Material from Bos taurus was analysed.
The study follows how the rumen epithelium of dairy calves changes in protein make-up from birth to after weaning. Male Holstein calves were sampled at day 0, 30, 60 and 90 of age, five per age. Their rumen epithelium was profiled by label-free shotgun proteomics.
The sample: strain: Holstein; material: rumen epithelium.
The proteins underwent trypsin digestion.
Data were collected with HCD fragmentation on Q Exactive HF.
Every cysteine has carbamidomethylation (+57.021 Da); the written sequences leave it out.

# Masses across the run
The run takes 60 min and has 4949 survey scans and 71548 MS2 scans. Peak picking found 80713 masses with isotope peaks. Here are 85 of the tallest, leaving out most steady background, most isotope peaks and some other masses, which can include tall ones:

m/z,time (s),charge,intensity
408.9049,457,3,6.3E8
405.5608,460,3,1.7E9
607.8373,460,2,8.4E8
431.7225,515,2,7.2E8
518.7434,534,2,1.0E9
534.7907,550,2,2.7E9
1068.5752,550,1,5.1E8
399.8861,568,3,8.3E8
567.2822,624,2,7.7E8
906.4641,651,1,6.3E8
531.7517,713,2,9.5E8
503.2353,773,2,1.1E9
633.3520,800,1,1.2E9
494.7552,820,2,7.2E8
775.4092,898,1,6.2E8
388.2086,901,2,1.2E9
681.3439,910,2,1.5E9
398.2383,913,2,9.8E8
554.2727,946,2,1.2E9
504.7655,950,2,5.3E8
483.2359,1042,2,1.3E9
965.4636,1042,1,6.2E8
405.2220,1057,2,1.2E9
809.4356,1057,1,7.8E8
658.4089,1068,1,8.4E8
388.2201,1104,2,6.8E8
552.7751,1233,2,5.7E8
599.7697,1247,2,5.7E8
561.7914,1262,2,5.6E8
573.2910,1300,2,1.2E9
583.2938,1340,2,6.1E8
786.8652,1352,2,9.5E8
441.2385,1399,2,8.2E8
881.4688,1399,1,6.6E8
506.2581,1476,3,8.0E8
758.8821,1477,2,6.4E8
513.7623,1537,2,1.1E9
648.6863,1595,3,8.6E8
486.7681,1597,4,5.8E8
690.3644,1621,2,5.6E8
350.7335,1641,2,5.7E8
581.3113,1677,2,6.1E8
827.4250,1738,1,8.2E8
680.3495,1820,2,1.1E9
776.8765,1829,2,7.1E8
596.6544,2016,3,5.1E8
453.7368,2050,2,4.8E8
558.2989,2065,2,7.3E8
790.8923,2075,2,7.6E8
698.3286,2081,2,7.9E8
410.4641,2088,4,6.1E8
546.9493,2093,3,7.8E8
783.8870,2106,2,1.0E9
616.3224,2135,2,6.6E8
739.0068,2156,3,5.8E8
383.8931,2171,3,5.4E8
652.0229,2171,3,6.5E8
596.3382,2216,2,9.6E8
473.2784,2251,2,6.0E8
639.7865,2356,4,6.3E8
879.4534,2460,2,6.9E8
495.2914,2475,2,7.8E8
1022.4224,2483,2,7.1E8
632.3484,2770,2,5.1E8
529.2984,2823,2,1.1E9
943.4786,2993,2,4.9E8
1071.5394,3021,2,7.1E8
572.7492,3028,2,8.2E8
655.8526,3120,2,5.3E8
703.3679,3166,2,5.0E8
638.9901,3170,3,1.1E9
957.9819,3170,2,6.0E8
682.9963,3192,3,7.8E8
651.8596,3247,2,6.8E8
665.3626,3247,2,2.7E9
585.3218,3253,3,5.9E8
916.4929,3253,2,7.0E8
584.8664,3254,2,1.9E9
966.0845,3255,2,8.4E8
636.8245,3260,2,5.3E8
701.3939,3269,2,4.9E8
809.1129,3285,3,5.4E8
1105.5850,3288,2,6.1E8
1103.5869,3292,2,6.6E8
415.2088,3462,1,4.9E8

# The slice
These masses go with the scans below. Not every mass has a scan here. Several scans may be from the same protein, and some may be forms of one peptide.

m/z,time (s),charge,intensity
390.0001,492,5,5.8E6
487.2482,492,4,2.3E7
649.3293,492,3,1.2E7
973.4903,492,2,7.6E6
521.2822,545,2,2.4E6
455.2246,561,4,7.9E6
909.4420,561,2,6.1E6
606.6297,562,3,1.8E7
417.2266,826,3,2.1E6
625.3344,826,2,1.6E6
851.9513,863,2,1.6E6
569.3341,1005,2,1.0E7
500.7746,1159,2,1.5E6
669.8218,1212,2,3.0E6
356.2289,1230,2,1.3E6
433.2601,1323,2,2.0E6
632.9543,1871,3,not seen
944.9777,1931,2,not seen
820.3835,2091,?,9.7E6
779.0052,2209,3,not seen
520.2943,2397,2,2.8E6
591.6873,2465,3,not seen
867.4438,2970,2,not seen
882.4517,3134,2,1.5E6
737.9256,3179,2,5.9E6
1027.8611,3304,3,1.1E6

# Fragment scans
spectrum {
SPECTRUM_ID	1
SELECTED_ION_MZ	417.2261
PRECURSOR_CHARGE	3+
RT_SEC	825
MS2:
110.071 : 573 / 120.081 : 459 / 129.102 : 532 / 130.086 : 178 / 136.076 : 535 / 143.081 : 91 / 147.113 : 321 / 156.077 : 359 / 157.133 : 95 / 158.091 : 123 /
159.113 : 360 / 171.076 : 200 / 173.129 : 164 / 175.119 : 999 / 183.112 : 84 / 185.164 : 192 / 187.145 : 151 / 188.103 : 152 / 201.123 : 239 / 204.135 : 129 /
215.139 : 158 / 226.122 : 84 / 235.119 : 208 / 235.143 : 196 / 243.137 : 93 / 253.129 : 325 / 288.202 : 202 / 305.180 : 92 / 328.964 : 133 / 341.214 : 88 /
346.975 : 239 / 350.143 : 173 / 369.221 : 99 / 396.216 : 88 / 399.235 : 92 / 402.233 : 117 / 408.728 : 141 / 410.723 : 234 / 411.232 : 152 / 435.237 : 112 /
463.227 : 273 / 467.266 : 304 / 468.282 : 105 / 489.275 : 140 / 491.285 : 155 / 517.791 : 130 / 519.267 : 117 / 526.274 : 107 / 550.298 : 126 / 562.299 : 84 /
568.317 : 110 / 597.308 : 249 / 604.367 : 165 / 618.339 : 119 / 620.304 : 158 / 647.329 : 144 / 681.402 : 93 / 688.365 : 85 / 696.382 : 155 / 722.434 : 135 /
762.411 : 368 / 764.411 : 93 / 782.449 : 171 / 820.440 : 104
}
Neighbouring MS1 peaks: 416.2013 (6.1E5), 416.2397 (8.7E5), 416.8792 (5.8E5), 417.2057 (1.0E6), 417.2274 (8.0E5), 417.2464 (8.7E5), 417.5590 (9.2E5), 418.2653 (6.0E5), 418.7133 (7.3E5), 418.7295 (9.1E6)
ID: NTTLNRPLSPH
Certainty: almost certain, 99%
Source protein: Succinate dehydrogenase cytochrome b560 subunit, mitochondrial (SDHC, P35720)
Peak annotations:
m/z 110.071: immonium H
m/z 156.077: y(1)
m/z 188.103: a(2)
m/z 235.119: y(2)-18
m/z 253.129: y(2)
m/z 410.723: y(7)(2+)
m/z 435.237: y(4)-18
m/z 467.266: y(8)(2+)
m/z 517.791: y(9)(2+)
m/z 550.298: y(5)
m/z 568.317: y(10)(2+)
m/z 820.440: y(7)

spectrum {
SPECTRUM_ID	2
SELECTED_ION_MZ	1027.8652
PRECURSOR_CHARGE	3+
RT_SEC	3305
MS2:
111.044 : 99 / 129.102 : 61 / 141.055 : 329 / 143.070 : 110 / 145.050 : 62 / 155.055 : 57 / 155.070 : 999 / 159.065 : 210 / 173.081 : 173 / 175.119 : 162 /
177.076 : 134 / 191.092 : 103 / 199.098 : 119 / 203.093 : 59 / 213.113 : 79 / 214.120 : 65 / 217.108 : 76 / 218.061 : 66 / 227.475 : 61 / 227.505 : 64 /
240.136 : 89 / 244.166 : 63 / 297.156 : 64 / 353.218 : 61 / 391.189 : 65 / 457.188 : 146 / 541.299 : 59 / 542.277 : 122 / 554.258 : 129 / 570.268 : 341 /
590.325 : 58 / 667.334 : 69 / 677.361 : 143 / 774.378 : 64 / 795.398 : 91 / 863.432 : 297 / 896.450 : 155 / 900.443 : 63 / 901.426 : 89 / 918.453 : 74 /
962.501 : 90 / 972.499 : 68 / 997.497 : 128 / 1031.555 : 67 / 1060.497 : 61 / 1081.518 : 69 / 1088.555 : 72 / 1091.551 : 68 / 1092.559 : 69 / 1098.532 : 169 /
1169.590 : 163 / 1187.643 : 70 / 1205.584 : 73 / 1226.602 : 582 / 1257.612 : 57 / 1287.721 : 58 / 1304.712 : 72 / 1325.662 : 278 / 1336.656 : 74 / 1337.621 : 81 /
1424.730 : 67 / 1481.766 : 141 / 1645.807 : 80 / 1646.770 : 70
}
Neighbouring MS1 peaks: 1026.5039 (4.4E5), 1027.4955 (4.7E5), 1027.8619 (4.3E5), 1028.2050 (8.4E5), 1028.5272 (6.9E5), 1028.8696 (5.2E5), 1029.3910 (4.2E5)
ID: GCPAALPLSNLYETLGVVGATTTQLYTDR
Certainty: highly likely, 90%
Source protein: Transforming growth factor-beta-induced protein ig-h3 (TGFBI, P55906)
Peak annotations:
m/z 175.119: y(1)
m/z 218.061: b(2)
m/z 240.136: internal-PAA
m/z 353.218: internal-PAAL
m/z 391.189: y(3)
m/z 457.188: b(5)
m/z 542.277: a(6)
m/z 554.258: y(4)
m/z 570.268: b(6)
m/z 667.334: b(7)
m/z 795.398: y(6)
m/z 896.450: y(7)
m/z 997.497: y(8)
m/z 1081.518: y(9)-17
m/z 1098.532: y(9)
m/z 1169.590: y(10)
m/z 1226.602: y(11)
m/z 1257.612: b(12)
m/z 1325.662: y(12)
m/z 1424.730: y(13)
m/z 1481.766: y(14)

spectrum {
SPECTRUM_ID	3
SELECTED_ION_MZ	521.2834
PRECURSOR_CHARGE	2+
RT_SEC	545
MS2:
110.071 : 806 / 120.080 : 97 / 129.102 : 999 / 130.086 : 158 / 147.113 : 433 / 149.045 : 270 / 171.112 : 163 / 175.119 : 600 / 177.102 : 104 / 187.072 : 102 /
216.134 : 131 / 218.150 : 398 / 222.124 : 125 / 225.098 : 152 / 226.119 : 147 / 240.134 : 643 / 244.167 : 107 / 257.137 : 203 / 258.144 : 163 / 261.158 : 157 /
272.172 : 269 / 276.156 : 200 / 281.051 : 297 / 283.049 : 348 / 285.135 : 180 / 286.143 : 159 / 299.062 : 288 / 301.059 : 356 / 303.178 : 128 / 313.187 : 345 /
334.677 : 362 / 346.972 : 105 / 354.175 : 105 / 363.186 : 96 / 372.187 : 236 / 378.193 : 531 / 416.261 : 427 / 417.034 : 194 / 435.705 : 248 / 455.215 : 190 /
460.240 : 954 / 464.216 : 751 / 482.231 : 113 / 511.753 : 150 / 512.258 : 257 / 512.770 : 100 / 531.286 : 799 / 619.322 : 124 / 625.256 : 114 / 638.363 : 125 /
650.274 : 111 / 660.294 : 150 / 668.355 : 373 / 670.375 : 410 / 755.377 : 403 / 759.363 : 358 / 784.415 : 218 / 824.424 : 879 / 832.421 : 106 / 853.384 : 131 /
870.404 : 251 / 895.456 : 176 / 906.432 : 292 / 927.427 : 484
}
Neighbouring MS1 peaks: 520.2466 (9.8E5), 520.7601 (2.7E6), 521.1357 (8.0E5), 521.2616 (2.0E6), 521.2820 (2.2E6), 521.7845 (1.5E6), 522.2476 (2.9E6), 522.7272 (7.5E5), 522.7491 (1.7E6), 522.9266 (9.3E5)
ID: unassigned

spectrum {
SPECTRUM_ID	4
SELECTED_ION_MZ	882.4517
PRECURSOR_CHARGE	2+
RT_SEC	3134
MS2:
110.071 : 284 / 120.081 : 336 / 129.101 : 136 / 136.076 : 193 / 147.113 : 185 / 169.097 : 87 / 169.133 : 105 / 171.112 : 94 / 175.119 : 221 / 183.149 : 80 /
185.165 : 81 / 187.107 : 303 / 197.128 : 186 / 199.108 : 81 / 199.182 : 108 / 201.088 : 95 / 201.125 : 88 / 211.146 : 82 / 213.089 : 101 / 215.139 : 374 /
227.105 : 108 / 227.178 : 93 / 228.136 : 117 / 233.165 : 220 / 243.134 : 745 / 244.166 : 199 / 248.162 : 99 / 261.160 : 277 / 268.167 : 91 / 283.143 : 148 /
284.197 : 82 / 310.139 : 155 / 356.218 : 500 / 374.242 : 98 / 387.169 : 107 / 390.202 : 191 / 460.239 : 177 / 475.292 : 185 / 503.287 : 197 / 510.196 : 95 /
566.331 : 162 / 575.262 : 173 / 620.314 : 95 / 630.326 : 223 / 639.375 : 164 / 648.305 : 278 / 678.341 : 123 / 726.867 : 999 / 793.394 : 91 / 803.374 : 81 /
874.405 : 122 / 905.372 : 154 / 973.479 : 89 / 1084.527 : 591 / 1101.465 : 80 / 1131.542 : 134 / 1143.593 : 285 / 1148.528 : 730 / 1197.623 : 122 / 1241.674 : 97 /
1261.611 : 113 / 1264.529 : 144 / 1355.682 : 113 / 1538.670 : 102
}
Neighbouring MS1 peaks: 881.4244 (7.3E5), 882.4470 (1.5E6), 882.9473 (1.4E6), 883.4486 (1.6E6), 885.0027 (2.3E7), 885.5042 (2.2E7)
ID: LELFLPEEYPM[+15.9949]AAPK
Certainty: almost certain, 99%
Source protein: Ubiquitin-conjugating enzyme E2 N (UBE2N, Q0P5K3)
Peak annotations:
m/z 120.081: immonium F
m/z 129.101: y(1)-18
m/z 136.076: immonium Y
m/z 147.113: y(1)
m/z 215.139: a(2)
m/z 243.134: b(2)
m/z 244.166: y(2)
m/z 356.218: b(3)
m/z 374.242: internal-LFL
m/z 387.169: internal-PM[+15.9949]AA
m/z 390.202: internal-ELF
m/z 475.292: a(4)
m/z 503.287: b(4)
m/z 566.331: y(6)-64
m/z 630.326: y(6)
m/z 793.394: y(7)
m/z 1084.527: y(10)-64
m/z 1148.528: y(10)
m/z 1261.611: y(11)

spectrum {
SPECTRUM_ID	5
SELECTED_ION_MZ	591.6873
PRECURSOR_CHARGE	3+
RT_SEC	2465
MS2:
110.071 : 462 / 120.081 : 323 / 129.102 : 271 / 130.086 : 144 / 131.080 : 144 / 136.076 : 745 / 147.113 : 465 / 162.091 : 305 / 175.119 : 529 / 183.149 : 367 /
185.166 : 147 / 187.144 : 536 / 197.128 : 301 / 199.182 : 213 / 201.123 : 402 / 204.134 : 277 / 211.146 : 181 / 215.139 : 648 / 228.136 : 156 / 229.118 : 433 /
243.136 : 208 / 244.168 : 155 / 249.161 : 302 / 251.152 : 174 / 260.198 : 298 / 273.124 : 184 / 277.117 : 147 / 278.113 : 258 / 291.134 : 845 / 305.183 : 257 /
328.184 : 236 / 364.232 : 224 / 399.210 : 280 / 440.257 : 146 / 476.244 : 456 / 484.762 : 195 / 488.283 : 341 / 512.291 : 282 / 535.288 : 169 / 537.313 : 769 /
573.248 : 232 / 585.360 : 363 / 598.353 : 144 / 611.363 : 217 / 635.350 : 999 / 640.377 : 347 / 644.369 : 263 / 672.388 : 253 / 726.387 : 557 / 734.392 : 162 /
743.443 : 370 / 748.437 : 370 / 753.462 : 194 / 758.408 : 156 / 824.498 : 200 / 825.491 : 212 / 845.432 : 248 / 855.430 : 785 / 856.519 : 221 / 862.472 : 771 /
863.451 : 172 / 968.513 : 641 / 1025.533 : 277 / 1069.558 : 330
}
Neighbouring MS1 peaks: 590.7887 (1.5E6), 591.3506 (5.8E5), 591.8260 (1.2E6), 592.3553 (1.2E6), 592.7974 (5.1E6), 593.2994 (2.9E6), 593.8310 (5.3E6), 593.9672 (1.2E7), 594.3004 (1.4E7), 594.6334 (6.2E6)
ID: unknown

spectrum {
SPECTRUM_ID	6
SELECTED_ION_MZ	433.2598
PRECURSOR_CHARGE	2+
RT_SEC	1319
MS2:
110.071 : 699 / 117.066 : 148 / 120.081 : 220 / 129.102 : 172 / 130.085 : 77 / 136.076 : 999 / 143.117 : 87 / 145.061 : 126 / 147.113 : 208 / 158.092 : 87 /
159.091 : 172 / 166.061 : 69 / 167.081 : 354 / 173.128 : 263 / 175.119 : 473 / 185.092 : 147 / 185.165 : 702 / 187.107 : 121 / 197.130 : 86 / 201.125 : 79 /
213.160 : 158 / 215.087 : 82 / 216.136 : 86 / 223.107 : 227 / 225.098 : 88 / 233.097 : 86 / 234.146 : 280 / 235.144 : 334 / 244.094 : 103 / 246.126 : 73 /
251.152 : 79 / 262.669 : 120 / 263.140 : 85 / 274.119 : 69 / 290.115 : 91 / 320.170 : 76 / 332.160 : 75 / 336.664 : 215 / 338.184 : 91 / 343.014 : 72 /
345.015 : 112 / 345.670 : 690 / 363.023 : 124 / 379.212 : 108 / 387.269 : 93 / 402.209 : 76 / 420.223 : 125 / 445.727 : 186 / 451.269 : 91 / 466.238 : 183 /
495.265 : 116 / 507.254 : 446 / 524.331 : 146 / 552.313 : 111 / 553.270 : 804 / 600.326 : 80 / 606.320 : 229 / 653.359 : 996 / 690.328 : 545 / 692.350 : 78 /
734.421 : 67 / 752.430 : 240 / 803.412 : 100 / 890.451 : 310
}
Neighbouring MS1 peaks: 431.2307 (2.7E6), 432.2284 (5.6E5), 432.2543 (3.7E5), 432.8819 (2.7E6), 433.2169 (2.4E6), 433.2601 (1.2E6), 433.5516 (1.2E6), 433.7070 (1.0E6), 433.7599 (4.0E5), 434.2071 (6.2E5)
ID: IVTTYIR
Certainty: almost certain, 99%
Source protein: Dynamin-2 (DNM2, A6H7I5)
Peak annotations:
m/z 136.076: immonium Y
m/z 158.092: y(1)-17
m/z 175.119: y(1)
m/z 185.165: a(2)
m/z 213.160: b(2)
m/z 451.269: y(3)
m/z 552.313: y(4)
m/z 653.359: y(5)
m/z 734.421: y(6)-18
m/z 752.430: y(6)
Further peaks fit a co-eluting peptide: GSYVSIHSSGFR (3+), giving b(2) 145.061, y(4) 466.238, y(5) 553.270, y(6) 690.328, y(7) 803.412, y(8) 890.451

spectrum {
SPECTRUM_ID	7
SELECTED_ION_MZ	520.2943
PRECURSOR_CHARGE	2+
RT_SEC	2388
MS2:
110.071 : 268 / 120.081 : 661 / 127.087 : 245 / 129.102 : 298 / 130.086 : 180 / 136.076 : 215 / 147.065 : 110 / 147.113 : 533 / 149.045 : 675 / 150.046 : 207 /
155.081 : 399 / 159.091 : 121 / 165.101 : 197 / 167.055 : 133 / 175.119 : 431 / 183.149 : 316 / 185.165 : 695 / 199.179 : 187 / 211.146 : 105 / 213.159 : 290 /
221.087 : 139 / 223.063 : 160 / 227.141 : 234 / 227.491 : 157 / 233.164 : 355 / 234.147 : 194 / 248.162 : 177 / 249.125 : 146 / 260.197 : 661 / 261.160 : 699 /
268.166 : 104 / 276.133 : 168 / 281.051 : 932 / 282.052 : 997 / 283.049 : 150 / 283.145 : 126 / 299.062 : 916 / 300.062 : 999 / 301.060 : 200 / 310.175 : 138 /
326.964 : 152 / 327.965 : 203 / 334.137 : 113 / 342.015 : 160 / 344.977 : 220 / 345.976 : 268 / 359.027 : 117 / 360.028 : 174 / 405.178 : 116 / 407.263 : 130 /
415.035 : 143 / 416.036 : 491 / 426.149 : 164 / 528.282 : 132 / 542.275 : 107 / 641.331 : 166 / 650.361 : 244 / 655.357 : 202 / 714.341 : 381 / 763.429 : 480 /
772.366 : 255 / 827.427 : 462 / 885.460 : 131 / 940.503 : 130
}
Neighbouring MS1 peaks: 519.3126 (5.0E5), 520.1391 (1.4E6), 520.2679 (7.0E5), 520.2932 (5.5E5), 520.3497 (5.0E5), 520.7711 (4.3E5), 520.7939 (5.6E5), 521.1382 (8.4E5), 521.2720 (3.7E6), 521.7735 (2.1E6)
ID: VLIGEFAYK
Certainty: almost certain, 99%
Source protein: NAD(P)H dehydrogenase [quinone] 1 (NQO1, A0AAA9TJ11)
Peak annotations:
m/z 120.081: immonium F
m/z 129.102: y(1)-18
m/z 130.086: y(1)-17
m/z 136.076: immonium Y
m/z 147.113: y(1)
m/z 185.165: a(2)
m/z 213.159: b(2)
m/z 310.175: y(2)
m/z 334.137: internal-GEF
m/z 405.178: internal-GEFA
m/z 528.282: y(4)
m/z 714.341: y(6)
m/z 827.427: y(7)
m/z 940.503: y(8)
Further peaks fit a co-eluting peptide: GPLMMYISK (2+), giving b(2) 155.081, b(3) 268.166, y(5) 641.331, y(6) 772.366, y(7) 885.460

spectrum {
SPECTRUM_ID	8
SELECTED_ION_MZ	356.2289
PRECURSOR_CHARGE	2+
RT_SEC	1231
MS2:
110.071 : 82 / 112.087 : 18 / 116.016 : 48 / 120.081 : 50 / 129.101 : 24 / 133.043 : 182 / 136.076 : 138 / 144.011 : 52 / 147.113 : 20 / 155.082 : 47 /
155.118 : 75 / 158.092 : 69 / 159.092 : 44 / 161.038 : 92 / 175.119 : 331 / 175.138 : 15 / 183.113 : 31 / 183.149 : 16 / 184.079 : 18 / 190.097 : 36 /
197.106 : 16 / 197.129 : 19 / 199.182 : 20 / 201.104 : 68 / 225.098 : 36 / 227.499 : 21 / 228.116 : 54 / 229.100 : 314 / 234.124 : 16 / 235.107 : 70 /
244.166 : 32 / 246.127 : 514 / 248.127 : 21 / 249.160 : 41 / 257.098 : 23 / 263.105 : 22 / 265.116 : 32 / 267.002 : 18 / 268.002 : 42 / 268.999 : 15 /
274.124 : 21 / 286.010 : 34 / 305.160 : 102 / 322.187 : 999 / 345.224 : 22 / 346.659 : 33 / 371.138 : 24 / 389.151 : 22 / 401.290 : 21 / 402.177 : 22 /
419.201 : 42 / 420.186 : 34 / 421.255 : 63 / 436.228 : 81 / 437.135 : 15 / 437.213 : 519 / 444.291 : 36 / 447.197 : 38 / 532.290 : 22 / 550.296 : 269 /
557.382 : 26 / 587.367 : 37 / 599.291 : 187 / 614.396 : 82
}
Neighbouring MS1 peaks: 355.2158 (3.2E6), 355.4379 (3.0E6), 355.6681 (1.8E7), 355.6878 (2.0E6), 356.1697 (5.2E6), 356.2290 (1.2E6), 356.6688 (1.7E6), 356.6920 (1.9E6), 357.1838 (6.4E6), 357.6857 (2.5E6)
ID: PGIVGIR
Certainty: less likely, 30%
Also possible: PGLVGLR [less likely, 30%]
Mass alone cannot separate the I and L versions.
Source protein: DNA-directed RNA polymerase II subunit RPB9 (POLR2I, Q32P73), if the peptide is right
Peak annotations (first sequence):
m/z 112.087: immonium R-17
m/z 155.082: b(2)
m/z 158.092: y(1)-17
m/z 175.119: y(1)
m/z 345.224: y(3)
m/z 444.291: y(4)
m/z 557.382: y(5)
m/z 614.396: y(6)

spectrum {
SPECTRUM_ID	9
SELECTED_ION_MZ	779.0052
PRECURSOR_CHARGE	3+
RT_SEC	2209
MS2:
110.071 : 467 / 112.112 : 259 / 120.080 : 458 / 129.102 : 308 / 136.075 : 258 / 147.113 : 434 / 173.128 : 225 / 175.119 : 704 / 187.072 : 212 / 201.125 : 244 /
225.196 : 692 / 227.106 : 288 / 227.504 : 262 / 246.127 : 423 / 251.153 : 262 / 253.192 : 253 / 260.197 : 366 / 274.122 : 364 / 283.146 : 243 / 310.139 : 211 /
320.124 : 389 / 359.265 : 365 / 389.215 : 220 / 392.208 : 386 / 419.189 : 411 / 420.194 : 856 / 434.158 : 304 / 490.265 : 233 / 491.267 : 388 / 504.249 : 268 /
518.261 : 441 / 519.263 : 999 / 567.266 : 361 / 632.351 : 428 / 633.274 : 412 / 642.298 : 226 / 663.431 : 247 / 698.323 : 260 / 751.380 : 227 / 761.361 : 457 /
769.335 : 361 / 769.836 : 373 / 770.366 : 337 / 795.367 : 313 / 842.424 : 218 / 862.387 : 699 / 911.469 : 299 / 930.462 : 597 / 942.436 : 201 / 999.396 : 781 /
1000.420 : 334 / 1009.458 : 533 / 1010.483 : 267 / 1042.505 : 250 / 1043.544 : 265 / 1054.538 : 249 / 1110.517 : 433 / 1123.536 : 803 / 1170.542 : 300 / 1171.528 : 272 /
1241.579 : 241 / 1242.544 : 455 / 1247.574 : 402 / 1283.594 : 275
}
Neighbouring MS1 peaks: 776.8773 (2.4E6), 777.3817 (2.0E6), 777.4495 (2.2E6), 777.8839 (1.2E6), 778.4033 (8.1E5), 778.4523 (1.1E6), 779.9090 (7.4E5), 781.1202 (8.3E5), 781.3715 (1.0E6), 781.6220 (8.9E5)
ID: HLANMMGEDPETFTQEDVDR
Certainty: almost certain, 99%
Source protein: Small ribosomal subunit protein uS9m (MRPS9, Q58DQ5)
Peak annotations:
m/z 110.071: immonium H
m/z 120.080: immonium F
m/z 175.119: y(1)
m/z 251.153: b(2)
m/z 389.215: y(3)
m/z 504.249: y(4)
m/z 567.266: b(5)
m/z 633.274: y(5)
m/z 698.323: b(6)
m/z 862.387: y(7)
m/z 999.396: b(9)
m/z 1009.458: y(8)
m/z 1110.517: y(9)

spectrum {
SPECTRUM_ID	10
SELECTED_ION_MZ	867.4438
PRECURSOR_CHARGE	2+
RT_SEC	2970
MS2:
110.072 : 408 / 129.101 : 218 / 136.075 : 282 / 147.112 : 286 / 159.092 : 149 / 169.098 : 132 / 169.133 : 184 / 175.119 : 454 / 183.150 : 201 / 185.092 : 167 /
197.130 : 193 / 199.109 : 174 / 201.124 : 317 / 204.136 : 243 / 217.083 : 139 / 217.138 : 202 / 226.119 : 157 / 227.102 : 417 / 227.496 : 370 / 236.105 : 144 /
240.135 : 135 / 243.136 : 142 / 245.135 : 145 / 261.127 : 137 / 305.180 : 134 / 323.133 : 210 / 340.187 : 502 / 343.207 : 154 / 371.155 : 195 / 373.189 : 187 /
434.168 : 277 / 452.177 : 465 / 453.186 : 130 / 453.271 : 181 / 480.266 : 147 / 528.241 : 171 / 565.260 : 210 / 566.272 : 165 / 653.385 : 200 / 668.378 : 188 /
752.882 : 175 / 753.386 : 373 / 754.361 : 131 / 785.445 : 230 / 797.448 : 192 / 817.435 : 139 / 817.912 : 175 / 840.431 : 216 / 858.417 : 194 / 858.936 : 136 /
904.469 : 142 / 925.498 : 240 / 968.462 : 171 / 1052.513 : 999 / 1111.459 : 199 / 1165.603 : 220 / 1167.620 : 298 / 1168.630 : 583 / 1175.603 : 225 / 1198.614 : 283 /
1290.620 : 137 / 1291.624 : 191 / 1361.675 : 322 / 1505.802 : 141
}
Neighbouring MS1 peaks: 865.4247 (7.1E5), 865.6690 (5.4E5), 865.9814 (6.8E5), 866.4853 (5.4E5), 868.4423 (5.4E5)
ID: MLQYCLQGLFHPAR
Certainty: highly likely, 90%
Source protein: Splicing factor 3B subunit 1 (SF3B1, A0AAA9TIM0)
Peak annotations:
m/z 110.072: immonium H
m/z 136.075: immonium Y
m/z 175.119: y(1)
m/z 217.138: a(2)
m/z 245.135: b(2)
m/z 343.207: y(3)
m/z 373.189: b(3)
m/z 480.266: y(4)
m/z 925.498: y(8)
m/z 1198.614: y(10)
m/z 1361.675: y(11)

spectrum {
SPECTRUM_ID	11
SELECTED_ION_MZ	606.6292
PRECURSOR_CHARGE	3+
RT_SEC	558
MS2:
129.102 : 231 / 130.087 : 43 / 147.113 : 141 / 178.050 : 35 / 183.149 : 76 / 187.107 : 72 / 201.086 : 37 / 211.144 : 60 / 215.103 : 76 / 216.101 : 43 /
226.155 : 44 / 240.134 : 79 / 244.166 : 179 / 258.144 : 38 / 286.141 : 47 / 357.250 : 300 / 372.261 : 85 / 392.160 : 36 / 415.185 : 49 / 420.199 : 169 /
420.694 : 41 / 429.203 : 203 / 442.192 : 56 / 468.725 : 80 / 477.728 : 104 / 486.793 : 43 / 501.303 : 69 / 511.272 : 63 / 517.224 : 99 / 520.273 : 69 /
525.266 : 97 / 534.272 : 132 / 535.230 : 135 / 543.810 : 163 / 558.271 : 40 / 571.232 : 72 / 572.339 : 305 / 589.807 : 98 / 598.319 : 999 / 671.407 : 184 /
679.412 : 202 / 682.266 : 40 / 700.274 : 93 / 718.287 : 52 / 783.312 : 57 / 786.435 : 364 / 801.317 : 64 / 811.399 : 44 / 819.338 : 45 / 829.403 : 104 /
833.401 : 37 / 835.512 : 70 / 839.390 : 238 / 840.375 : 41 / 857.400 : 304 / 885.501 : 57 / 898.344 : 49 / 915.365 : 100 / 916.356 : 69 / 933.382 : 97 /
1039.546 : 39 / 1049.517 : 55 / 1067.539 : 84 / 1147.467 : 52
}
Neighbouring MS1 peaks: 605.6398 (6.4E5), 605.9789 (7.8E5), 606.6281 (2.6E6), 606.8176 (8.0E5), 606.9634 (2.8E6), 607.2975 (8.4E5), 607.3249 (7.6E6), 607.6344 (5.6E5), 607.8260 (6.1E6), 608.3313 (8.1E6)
ID: ESKDEETNVDVAEKPK
Certainty: almost certain, 98%
Source protein: Monocarboxylate transporter 1 (SLC16A1, Q3MHW6)
Peak annotations:
m/z 129.102: y(1)-18
m/z 130.087: y(1)-17
m/z 147.113: y(1)
m/z 226.155: y(2)-18
m/z 244.166: y(2)
m/z 286.141: internal-DVA
m/z 372.261: y(3)
m/z 415.185: internal-DVAE
m/z 442.192: b(4)-18
m/z 501.303: y(4)
m/z 571.232: b(5)-18
m/z 572.339: y(5)
m/z 671.407: y(6)
m/z 700.274: b(6)-18
m/z 718.287: b(6)
m/z 786.435: y(7)
m/z 801.317: b(7)-18
m/z 819.338: b(7)
m/z 885.501: y(8)
m/z 915.365: b(8)-18
m/z 916.356: b(8)-17
m/z 933.382: b(8)
m/z 1147.467: b(10)

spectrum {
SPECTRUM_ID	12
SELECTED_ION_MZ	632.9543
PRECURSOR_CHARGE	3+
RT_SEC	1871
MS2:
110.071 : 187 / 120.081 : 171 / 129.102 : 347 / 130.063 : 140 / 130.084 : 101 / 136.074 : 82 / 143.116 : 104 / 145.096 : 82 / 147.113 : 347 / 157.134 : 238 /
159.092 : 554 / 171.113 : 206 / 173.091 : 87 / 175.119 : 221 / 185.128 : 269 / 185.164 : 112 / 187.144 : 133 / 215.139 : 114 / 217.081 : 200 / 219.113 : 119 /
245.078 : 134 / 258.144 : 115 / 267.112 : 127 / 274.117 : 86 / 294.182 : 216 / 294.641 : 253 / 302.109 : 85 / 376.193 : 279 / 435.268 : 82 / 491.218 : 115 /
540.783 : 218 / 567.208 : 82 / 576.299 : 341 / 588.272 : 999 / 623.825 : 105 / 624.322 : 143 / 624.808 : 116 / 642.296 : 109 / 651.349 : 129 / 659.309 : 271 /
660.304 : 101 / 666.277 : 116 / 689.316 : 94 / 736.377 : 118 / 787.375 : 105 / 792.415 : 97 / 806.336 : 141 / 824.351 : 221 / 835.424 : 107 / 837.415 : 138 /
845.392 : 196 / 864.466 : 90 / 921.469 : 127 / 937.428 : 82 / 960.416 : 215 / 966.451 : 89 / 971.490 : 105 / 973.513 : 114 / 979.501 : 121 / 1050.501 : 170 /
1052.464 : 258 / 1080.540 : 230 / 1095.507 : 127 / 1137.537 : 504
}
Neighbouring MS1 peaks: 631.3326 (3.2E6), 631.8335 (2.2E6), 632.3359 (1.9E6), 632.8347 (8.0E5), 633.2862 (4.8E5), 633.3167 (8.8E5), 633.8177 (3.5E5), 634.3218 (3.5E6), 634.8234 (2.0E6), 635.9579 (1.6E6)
ID: EHN[+0.9840]GQVTGIDWAPDSNR
Certainty: highly likely, 90%
Source protein: Actin-related protein 2/3 complex subunit 1B (ARPC1B, Q58CQ2)
Peak annotations:
m/z 110.071: immonium H
m/z 159.092: immonium W
m/z 175.119: y(1)
m/z 258.144: internal-VTG
m/z 267.112: b(2)
m/z 294.641: y(5)(2+)
m/z 376.193: y(3)
m/z 491.218: y(4)
m/z 567.208: b(5)
m/z 588.272: y(5)
m/z 659.309: y(6)
m/z 666.277: b(6)
m/z 806.336: b(8)-18
m/z 824.351: b(8)
m/z 845.392: y(7)
m/z 937.428: b(9)
m/z 960.416: y(8)
m/z 1052.464: b(10)

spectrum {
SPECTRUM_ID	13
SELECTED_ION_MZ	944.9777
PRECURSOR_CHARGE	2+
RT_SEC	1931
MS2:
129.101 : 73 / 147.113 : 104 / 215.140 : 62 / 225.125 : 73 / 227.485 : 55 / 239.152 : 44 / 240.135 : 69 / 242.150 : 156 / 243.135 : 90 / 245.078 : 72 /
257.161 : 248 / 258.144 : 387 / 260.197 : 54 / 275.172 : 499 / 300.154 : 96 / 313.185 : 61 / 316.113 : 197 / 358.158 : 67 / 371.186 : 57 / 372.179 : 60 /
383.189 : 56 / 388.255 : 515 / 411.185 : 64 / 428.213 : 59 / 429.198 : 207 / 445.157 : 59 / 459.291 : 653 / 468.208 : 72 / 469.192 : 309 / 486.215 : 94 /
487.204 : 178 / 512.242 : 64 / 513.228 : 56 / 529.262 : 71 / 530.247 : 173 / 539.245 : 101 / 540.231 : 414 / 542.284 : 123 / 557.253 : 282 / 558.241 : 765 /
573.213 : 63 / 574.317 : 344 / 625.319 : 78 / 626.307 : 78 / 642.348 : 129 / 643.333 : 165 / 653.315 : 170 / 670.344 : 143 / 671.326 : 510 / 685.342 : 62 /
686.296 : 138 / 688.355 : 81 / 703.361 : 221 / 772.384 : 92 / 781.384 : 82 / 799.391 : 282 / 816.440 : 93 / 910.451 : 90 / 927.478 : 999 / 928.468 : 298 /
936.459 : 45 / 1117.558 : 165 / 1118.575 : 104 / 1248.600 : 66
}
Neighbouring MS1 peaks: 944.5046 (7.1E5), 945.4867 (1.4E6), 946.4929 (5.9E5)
ID: KDIHFMPCSGLTGANLK
Certainty: about even, 60%
Also possible: KDIHFMPCSGLTGANIK [less likely, 25%]
Mass alone cannot separate the I and L versions.
Source protein: GSPT1 protein (GSPT1, A7YWL9)
Peak annotations (first sequence):
m/z 129.101: y(1)-18
m/z 147.113: y(1)
m/z 260.197: y(2)
m/z 772.384: b(6)
m/z 936.459: parent-17(2+)
m/z 1117.558: y(11)
m/z 1248.600: y(12)

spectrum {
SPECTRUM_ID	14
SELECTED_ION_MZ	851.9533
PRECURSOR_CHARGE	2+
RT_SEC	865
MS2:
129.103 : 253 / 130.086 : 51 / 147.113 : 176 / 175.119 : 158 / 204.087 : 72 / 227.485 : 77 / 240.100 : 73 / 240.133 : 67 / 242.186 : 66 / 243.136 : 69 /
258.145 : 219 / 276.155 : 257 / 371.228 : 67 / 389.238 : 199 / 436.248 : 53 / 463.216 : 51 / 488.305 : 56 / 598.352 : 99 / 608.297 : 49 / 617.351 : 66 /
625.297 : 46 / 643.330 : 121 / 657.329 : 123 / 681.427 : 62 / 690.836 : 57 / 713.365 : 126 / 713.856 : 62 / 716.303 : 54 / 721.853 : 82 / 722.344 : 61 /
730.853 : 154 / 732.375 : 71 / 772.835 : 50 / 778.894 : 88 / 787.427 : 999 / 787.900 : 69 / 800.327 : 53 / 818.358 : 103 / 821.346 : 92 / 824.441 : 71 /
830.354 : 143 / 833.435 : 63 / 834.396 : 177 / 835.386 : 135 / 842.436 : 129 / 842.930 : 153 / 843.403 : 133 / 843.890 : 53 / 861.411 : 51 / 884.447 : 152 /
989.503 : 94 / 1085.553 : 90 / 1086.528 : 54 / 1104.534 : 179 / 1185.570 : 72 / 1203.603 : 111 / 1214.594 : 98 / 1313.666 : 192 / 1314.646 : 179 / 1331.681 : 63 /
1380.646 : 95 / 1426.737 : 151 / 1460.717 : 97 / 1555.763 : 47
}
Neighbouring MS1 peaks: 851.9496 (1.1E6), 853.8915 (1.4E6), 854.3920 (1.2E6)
ID: KIEQVDKEDEVIEK as its M+1 isotope
Certainty: almost certain, 99%
Source protein: Nucleolar protein 58 (NOP58, A0AAA9S0J8)
Peak annotations:
m/z 129.103: y(1)-18
m/z 130.086: y(1)-17
m/z 147.113: y(1)
m/z 242.186: b(2)
m/z 258.145: y(2)-18
m/z 276.155: y(2)
m/z 371.228: b(3)
m/z 389.238: y(3)
m/z 488.305: y(4)
m/z 598.352: b(5)
m/z 617.351: y(5)
m/z 657.329: b(11)(2+)
m/z 721.853: y(12)-18(2+)
m/z 722.344: y(12)-17(2+)
m/z 730.853: y(12)(2+)
m/z 732.375: y(6)
m/z 778.894: y(13)-17(2+)
m/z 824.441: b(7)-17
m/z 842.436: parent-18(2+)
m/z 842.930: parent-17(2+)
m/z 843.403: y(7)-18
m/z 861.411: y(7)
m/z 989.503: y(8)
m/z 1085.553: b(9)
m/z 1086.528: y(9)-18
m/z 1104.534: y(9)
m/z 1203.603: y(10)
m/z 1214.594: b(10)
m/z 1313.666: b(11)
m/z 1314.646: y(11)-17
m/z 1331.681: y(11)
m/z 1426.737: b(12)
m/z 1460.717: y(12)
m/z 1555.763: b(13)

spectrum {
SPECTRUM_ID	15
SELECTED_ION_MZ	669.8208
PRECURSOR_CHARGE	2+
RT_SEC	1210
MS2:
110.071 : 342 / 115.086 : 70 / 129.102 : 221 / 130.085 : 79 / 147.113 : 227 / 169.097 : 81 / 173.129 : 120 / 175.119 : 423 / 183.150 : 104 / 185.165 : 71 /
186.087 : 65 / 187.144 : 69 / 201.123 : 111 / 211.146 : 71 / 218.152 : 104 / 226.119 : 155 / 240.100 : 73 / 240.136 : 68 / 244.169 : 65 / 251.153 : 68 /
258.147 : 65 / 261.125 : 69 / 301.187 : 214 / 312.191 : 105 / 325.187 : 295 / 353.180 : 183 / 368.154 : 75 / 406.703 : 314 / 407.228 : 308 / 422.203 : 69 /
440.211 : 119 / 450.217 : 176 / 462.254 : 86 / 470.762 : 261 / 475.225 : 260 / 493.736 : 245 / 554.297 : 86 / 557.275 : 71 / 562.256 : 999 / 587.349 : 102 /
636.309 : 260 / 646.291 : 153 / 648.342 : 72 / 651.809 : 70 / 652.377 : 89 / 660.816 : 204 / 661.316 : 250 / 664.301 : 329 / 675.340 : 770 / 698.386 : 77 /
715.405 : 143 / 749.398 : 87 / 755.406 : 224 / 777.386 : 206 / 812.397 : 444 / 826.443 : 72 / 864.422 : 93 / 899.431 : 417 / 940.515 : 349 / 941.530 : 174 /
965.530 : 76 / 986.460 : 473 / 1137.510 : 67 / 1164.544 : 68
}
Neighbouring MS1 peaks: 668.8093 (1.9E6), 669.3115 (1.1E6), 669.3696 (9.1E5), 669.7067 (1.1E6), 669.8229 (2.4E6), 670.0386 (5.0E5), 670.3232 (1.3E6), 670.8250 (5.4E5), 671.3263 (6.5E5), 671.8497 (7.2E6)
ID: [-17.0265]-QAGLSSHLSGNER
Certainty: almost certain, 99%
Source protein: Transforming growth factor-beta-induced protein ig-h3 (TGFBI, P55906)
Peak annotations:
m/z 110.071: immonium H
m/z 173.129: internal-LS-28
m/z 175.119: y(1)
m/z 201.123: internal-LS
m/z 240.100: b(3)
m/z 325.187: a(4)
m/z 353.180: b(4)
m/z 406.703: y(7)(2+)
m/z 422.203: b(5)-18
m/z 440.211: b(5)
m/z 450.217: y(8)(2+)
m/z 475.225: y(4)
m/z 493.736: y(9)(2+)
m/z 562.256: y(5)
m/z 636.309: a(7)
m/z 646.291: b(7)-18
m/z 660.816: parent-18(2+)
m/z 661.316: parent-17(2+)
m/z 664.301: b(7)
m/z 675.340: y(6)
m/z 777.386: b(8)
m/z 812.397: y(7)
m/z 864.422: b(9)
m/z 899.431: y(8)
m/z 986.460: y(9)
Further peaks fit a co-eluting peptide: LKEQGQAPITPQQGQALAK (3+), giving y(1) 147.113, y(6) 587.349, y(7) 715.405, b(7) 755.406, y(9) 940.515

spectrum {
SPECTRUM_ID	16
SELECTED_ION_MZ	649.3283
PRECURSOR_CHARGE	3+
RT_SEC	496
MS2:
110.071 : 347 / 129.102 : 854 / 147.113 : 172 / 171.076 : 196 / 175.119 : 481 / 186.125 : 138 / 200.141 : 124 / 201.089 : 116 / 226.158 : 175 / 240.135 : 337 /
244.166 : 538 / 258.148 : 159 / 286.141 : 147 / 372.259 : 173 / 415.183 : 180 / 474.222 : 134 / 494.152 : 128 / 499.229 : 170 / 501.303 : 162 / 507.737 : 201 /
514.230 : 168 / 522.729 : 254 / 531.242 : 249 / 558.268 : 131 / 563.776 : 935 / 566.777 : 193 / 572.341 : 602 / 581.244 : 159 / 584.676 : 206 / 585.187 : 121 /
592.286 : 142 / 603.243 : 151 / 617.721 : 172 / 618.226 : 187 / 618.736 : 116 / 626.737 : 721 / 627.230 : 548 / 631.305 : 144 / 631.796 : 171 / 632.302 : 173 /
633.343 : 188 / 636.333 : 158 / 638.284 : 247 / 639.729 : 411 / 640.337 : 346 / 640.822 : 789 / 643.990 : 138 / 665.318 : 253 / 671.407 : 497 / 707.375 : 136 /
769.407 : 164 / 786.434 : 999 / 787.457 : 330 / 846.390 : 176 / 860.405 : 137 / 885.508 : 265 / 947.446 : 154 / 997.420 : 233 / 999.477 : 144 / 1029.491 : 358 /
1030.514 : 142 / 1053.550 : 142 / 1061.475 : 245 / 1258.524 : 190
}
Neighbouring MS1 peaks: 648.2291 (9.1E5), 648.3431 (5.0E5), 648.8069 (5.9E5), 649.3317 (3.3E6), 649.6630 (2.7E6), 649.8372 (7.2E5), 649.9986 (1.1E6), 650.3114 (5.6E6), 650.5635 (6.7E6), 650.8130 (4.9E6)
Against scan 11, this peptide measures about 128.10 Da heavier. The peaks in common include that scan's y(1), y(2), y(3), y(4), y(5), y(6), y(7) and y(8). Shifted by that mass: scan 11's b(6) to 846.390 (b(7) here), b(7) to 947.446 (b(8) here), b(8) to 1061.475 (b(9) here).
ID: KESKDEETNVDVAEKPK
Certainty: almost certain, 99%
Source protein: Monocarboxylate transporter 1 (SLC16A1, Q3MHW6)
Peak annotations:
m/z 129.102: y(1)-18
m/z 147.113: y(1)
m/z 240.135: b(2)-18
m/z 244.166: y(2)
m/z 258.148: b(2)
m/z 286.141: b(5)-17(2+)
m/z 372.259: y(3)
m/z 415.183: b(7)-17(2+)
m/z 474.222: b(8)(2+)
m/z 501.303: y(4)
m/z 522.729: b(9)-17(2+)
m/z 531.242: b(9)(2+)
m/z 572.341: y(5)
m/z 638.284: b(11)(2+)
m/z 671.407: y(6)
m/z 769.407: y(7)-17
m/z 786.434: y(7)
m/z 846.390: b(7)
m/z 885.508: y(8)
m/z 947.446: b(8)
m/z 1061.475: b(9)
m/z 1258.524: b(11)-17

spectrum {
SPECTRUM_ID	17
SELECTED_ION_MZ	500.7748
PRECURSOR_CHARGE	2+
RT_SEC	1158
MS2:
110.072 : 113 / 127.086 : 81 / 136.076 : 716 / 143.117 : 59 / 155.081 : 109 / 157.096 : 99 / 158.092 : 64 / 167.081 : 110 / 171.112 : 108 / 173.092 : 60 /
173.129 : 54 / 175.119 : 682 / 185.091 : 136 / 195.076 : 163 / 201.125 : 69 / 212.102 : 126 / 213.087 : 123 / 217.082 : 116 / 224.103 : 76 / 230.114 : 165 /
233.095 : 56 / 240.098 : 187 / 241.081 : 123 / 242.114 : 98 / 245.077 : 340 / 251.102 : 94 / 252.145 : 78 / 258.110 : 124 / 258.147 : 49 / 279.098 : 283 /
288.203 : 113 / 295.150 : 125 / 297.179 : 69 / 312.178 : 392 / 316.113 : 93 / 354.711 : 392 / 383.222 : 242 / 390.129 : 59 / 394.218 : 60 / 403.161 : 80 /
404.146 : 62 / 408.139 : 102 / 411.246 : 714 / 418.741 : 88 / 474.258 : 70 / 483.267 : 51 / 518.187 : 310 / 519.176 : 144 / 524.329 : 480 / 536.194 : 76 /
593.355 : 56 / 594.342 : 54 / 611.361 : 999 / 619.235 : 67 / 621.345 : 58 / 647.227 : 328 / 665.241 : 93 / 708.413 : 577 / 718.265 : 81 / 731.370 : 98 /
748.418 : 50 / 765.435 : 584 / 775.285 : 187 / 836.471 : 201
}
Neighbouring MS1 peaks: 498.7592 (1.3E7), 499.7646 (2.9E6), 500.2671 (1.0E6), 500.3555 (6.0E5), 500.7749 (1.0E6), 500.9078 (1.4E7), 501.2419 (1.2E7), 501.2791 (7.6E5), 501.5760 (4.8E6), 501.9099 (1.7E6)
ID: VAVAEAGDLR
Certainty: highly likely, 90%
Source protein: BICD cargo adaptor 2 (BICD2, G3N3P0)
Peak annotations:
m/z 143.117: a(2)
m/z 158.092: y(1)-17
m/z 171.112: b(2)
m/z 175.119: y(1)
m/z 288.203: y(2)
m/z 731.370: y(7)
Further peaks fit a co-eluting peptide: QEYDEAGPSIVHR (3+), giving b(2) 258.110, y(2) 312.178, y(3) 411.246, y(4) 524.329, y(5) 611.361, b(5) 665.241, y(6) 708.413, y(7) 765.435, y(8) 836.471

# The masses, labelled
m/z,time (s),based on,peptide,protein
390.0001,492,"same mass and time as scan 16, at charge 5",KESKDEETNVDVAEKPK,SLC16A1
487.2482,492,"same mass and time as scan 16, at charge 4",KESKDEETNVDVAEKPK,SLC16A1
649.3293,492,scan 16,KESKDEETNVDVAEKPK,SLC16A1
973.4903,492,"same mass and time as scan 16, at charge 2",KESKDEETNVDVAEKPK,SLC16A1
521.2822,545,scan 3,unknown,-
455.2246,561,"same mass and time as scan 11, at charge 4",ESKDEETNVDVAEKPK,SLC16A1
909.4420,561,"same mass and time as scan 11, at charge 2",ESKDEETNVDVAEKPK,SLC16A1
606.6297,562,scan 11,ESKDEETNVDVAEKPK,SLC16A1
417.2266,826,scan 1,NTTLNRPLSPH,SDHC
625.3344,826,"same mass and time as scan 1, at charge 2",NTTLNRPLSPH,SDHC
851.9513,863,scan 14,KIEQVDKEDEVIEK as its M+1 isotope,NOP58
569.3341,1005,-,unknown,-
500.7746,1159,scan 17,VAVAEAGDLR,BICD2
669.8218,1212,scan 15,[-17.0265]-QAGLSSHLSGNER,TGFBI
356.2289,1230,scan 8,PGIVGIR (only a guess),"POLR2I, if the peptide is right"
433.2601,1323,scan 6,IVTTYIR,DNM2
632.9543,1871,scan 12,EHN[+0.9840]GQVTGIDWAPDSNR,ARPC1B
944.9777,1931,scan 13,KDIHFMPCSGLTGANLK (I or L uncertain),GSPT1
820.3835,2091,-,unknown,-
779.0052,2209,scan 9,HLANMMGEDPETFTQEDVDR,MRPS9
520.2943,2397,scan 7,VLIGEFAYK,NQO1
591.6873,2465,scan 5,unknown,-
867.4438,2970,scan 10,MLQYCLQGLFHPAR,SF3B1
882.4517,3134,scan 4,LELFLPEEYPM[+15.9949]AAPK,UBE2N
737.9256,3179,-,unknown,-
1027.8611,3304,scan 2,GCPAALPLSNLYETLGVVGATTTQLYTDR,TGFBI

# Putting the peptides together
- Scans 2 and 15: 2 peptides of Transforming growth factor-beta-induced protein ig-h3 (TGFBI, P55906). These scans cover residues 96-124 and 397-409 of its 683 residues.
- Scans 11 and 16: 2 peptides of Monocarboxylate transporter 1 (SLC16A1, Q3MHW6). These scans cover residues 460-476 of its 501 residues.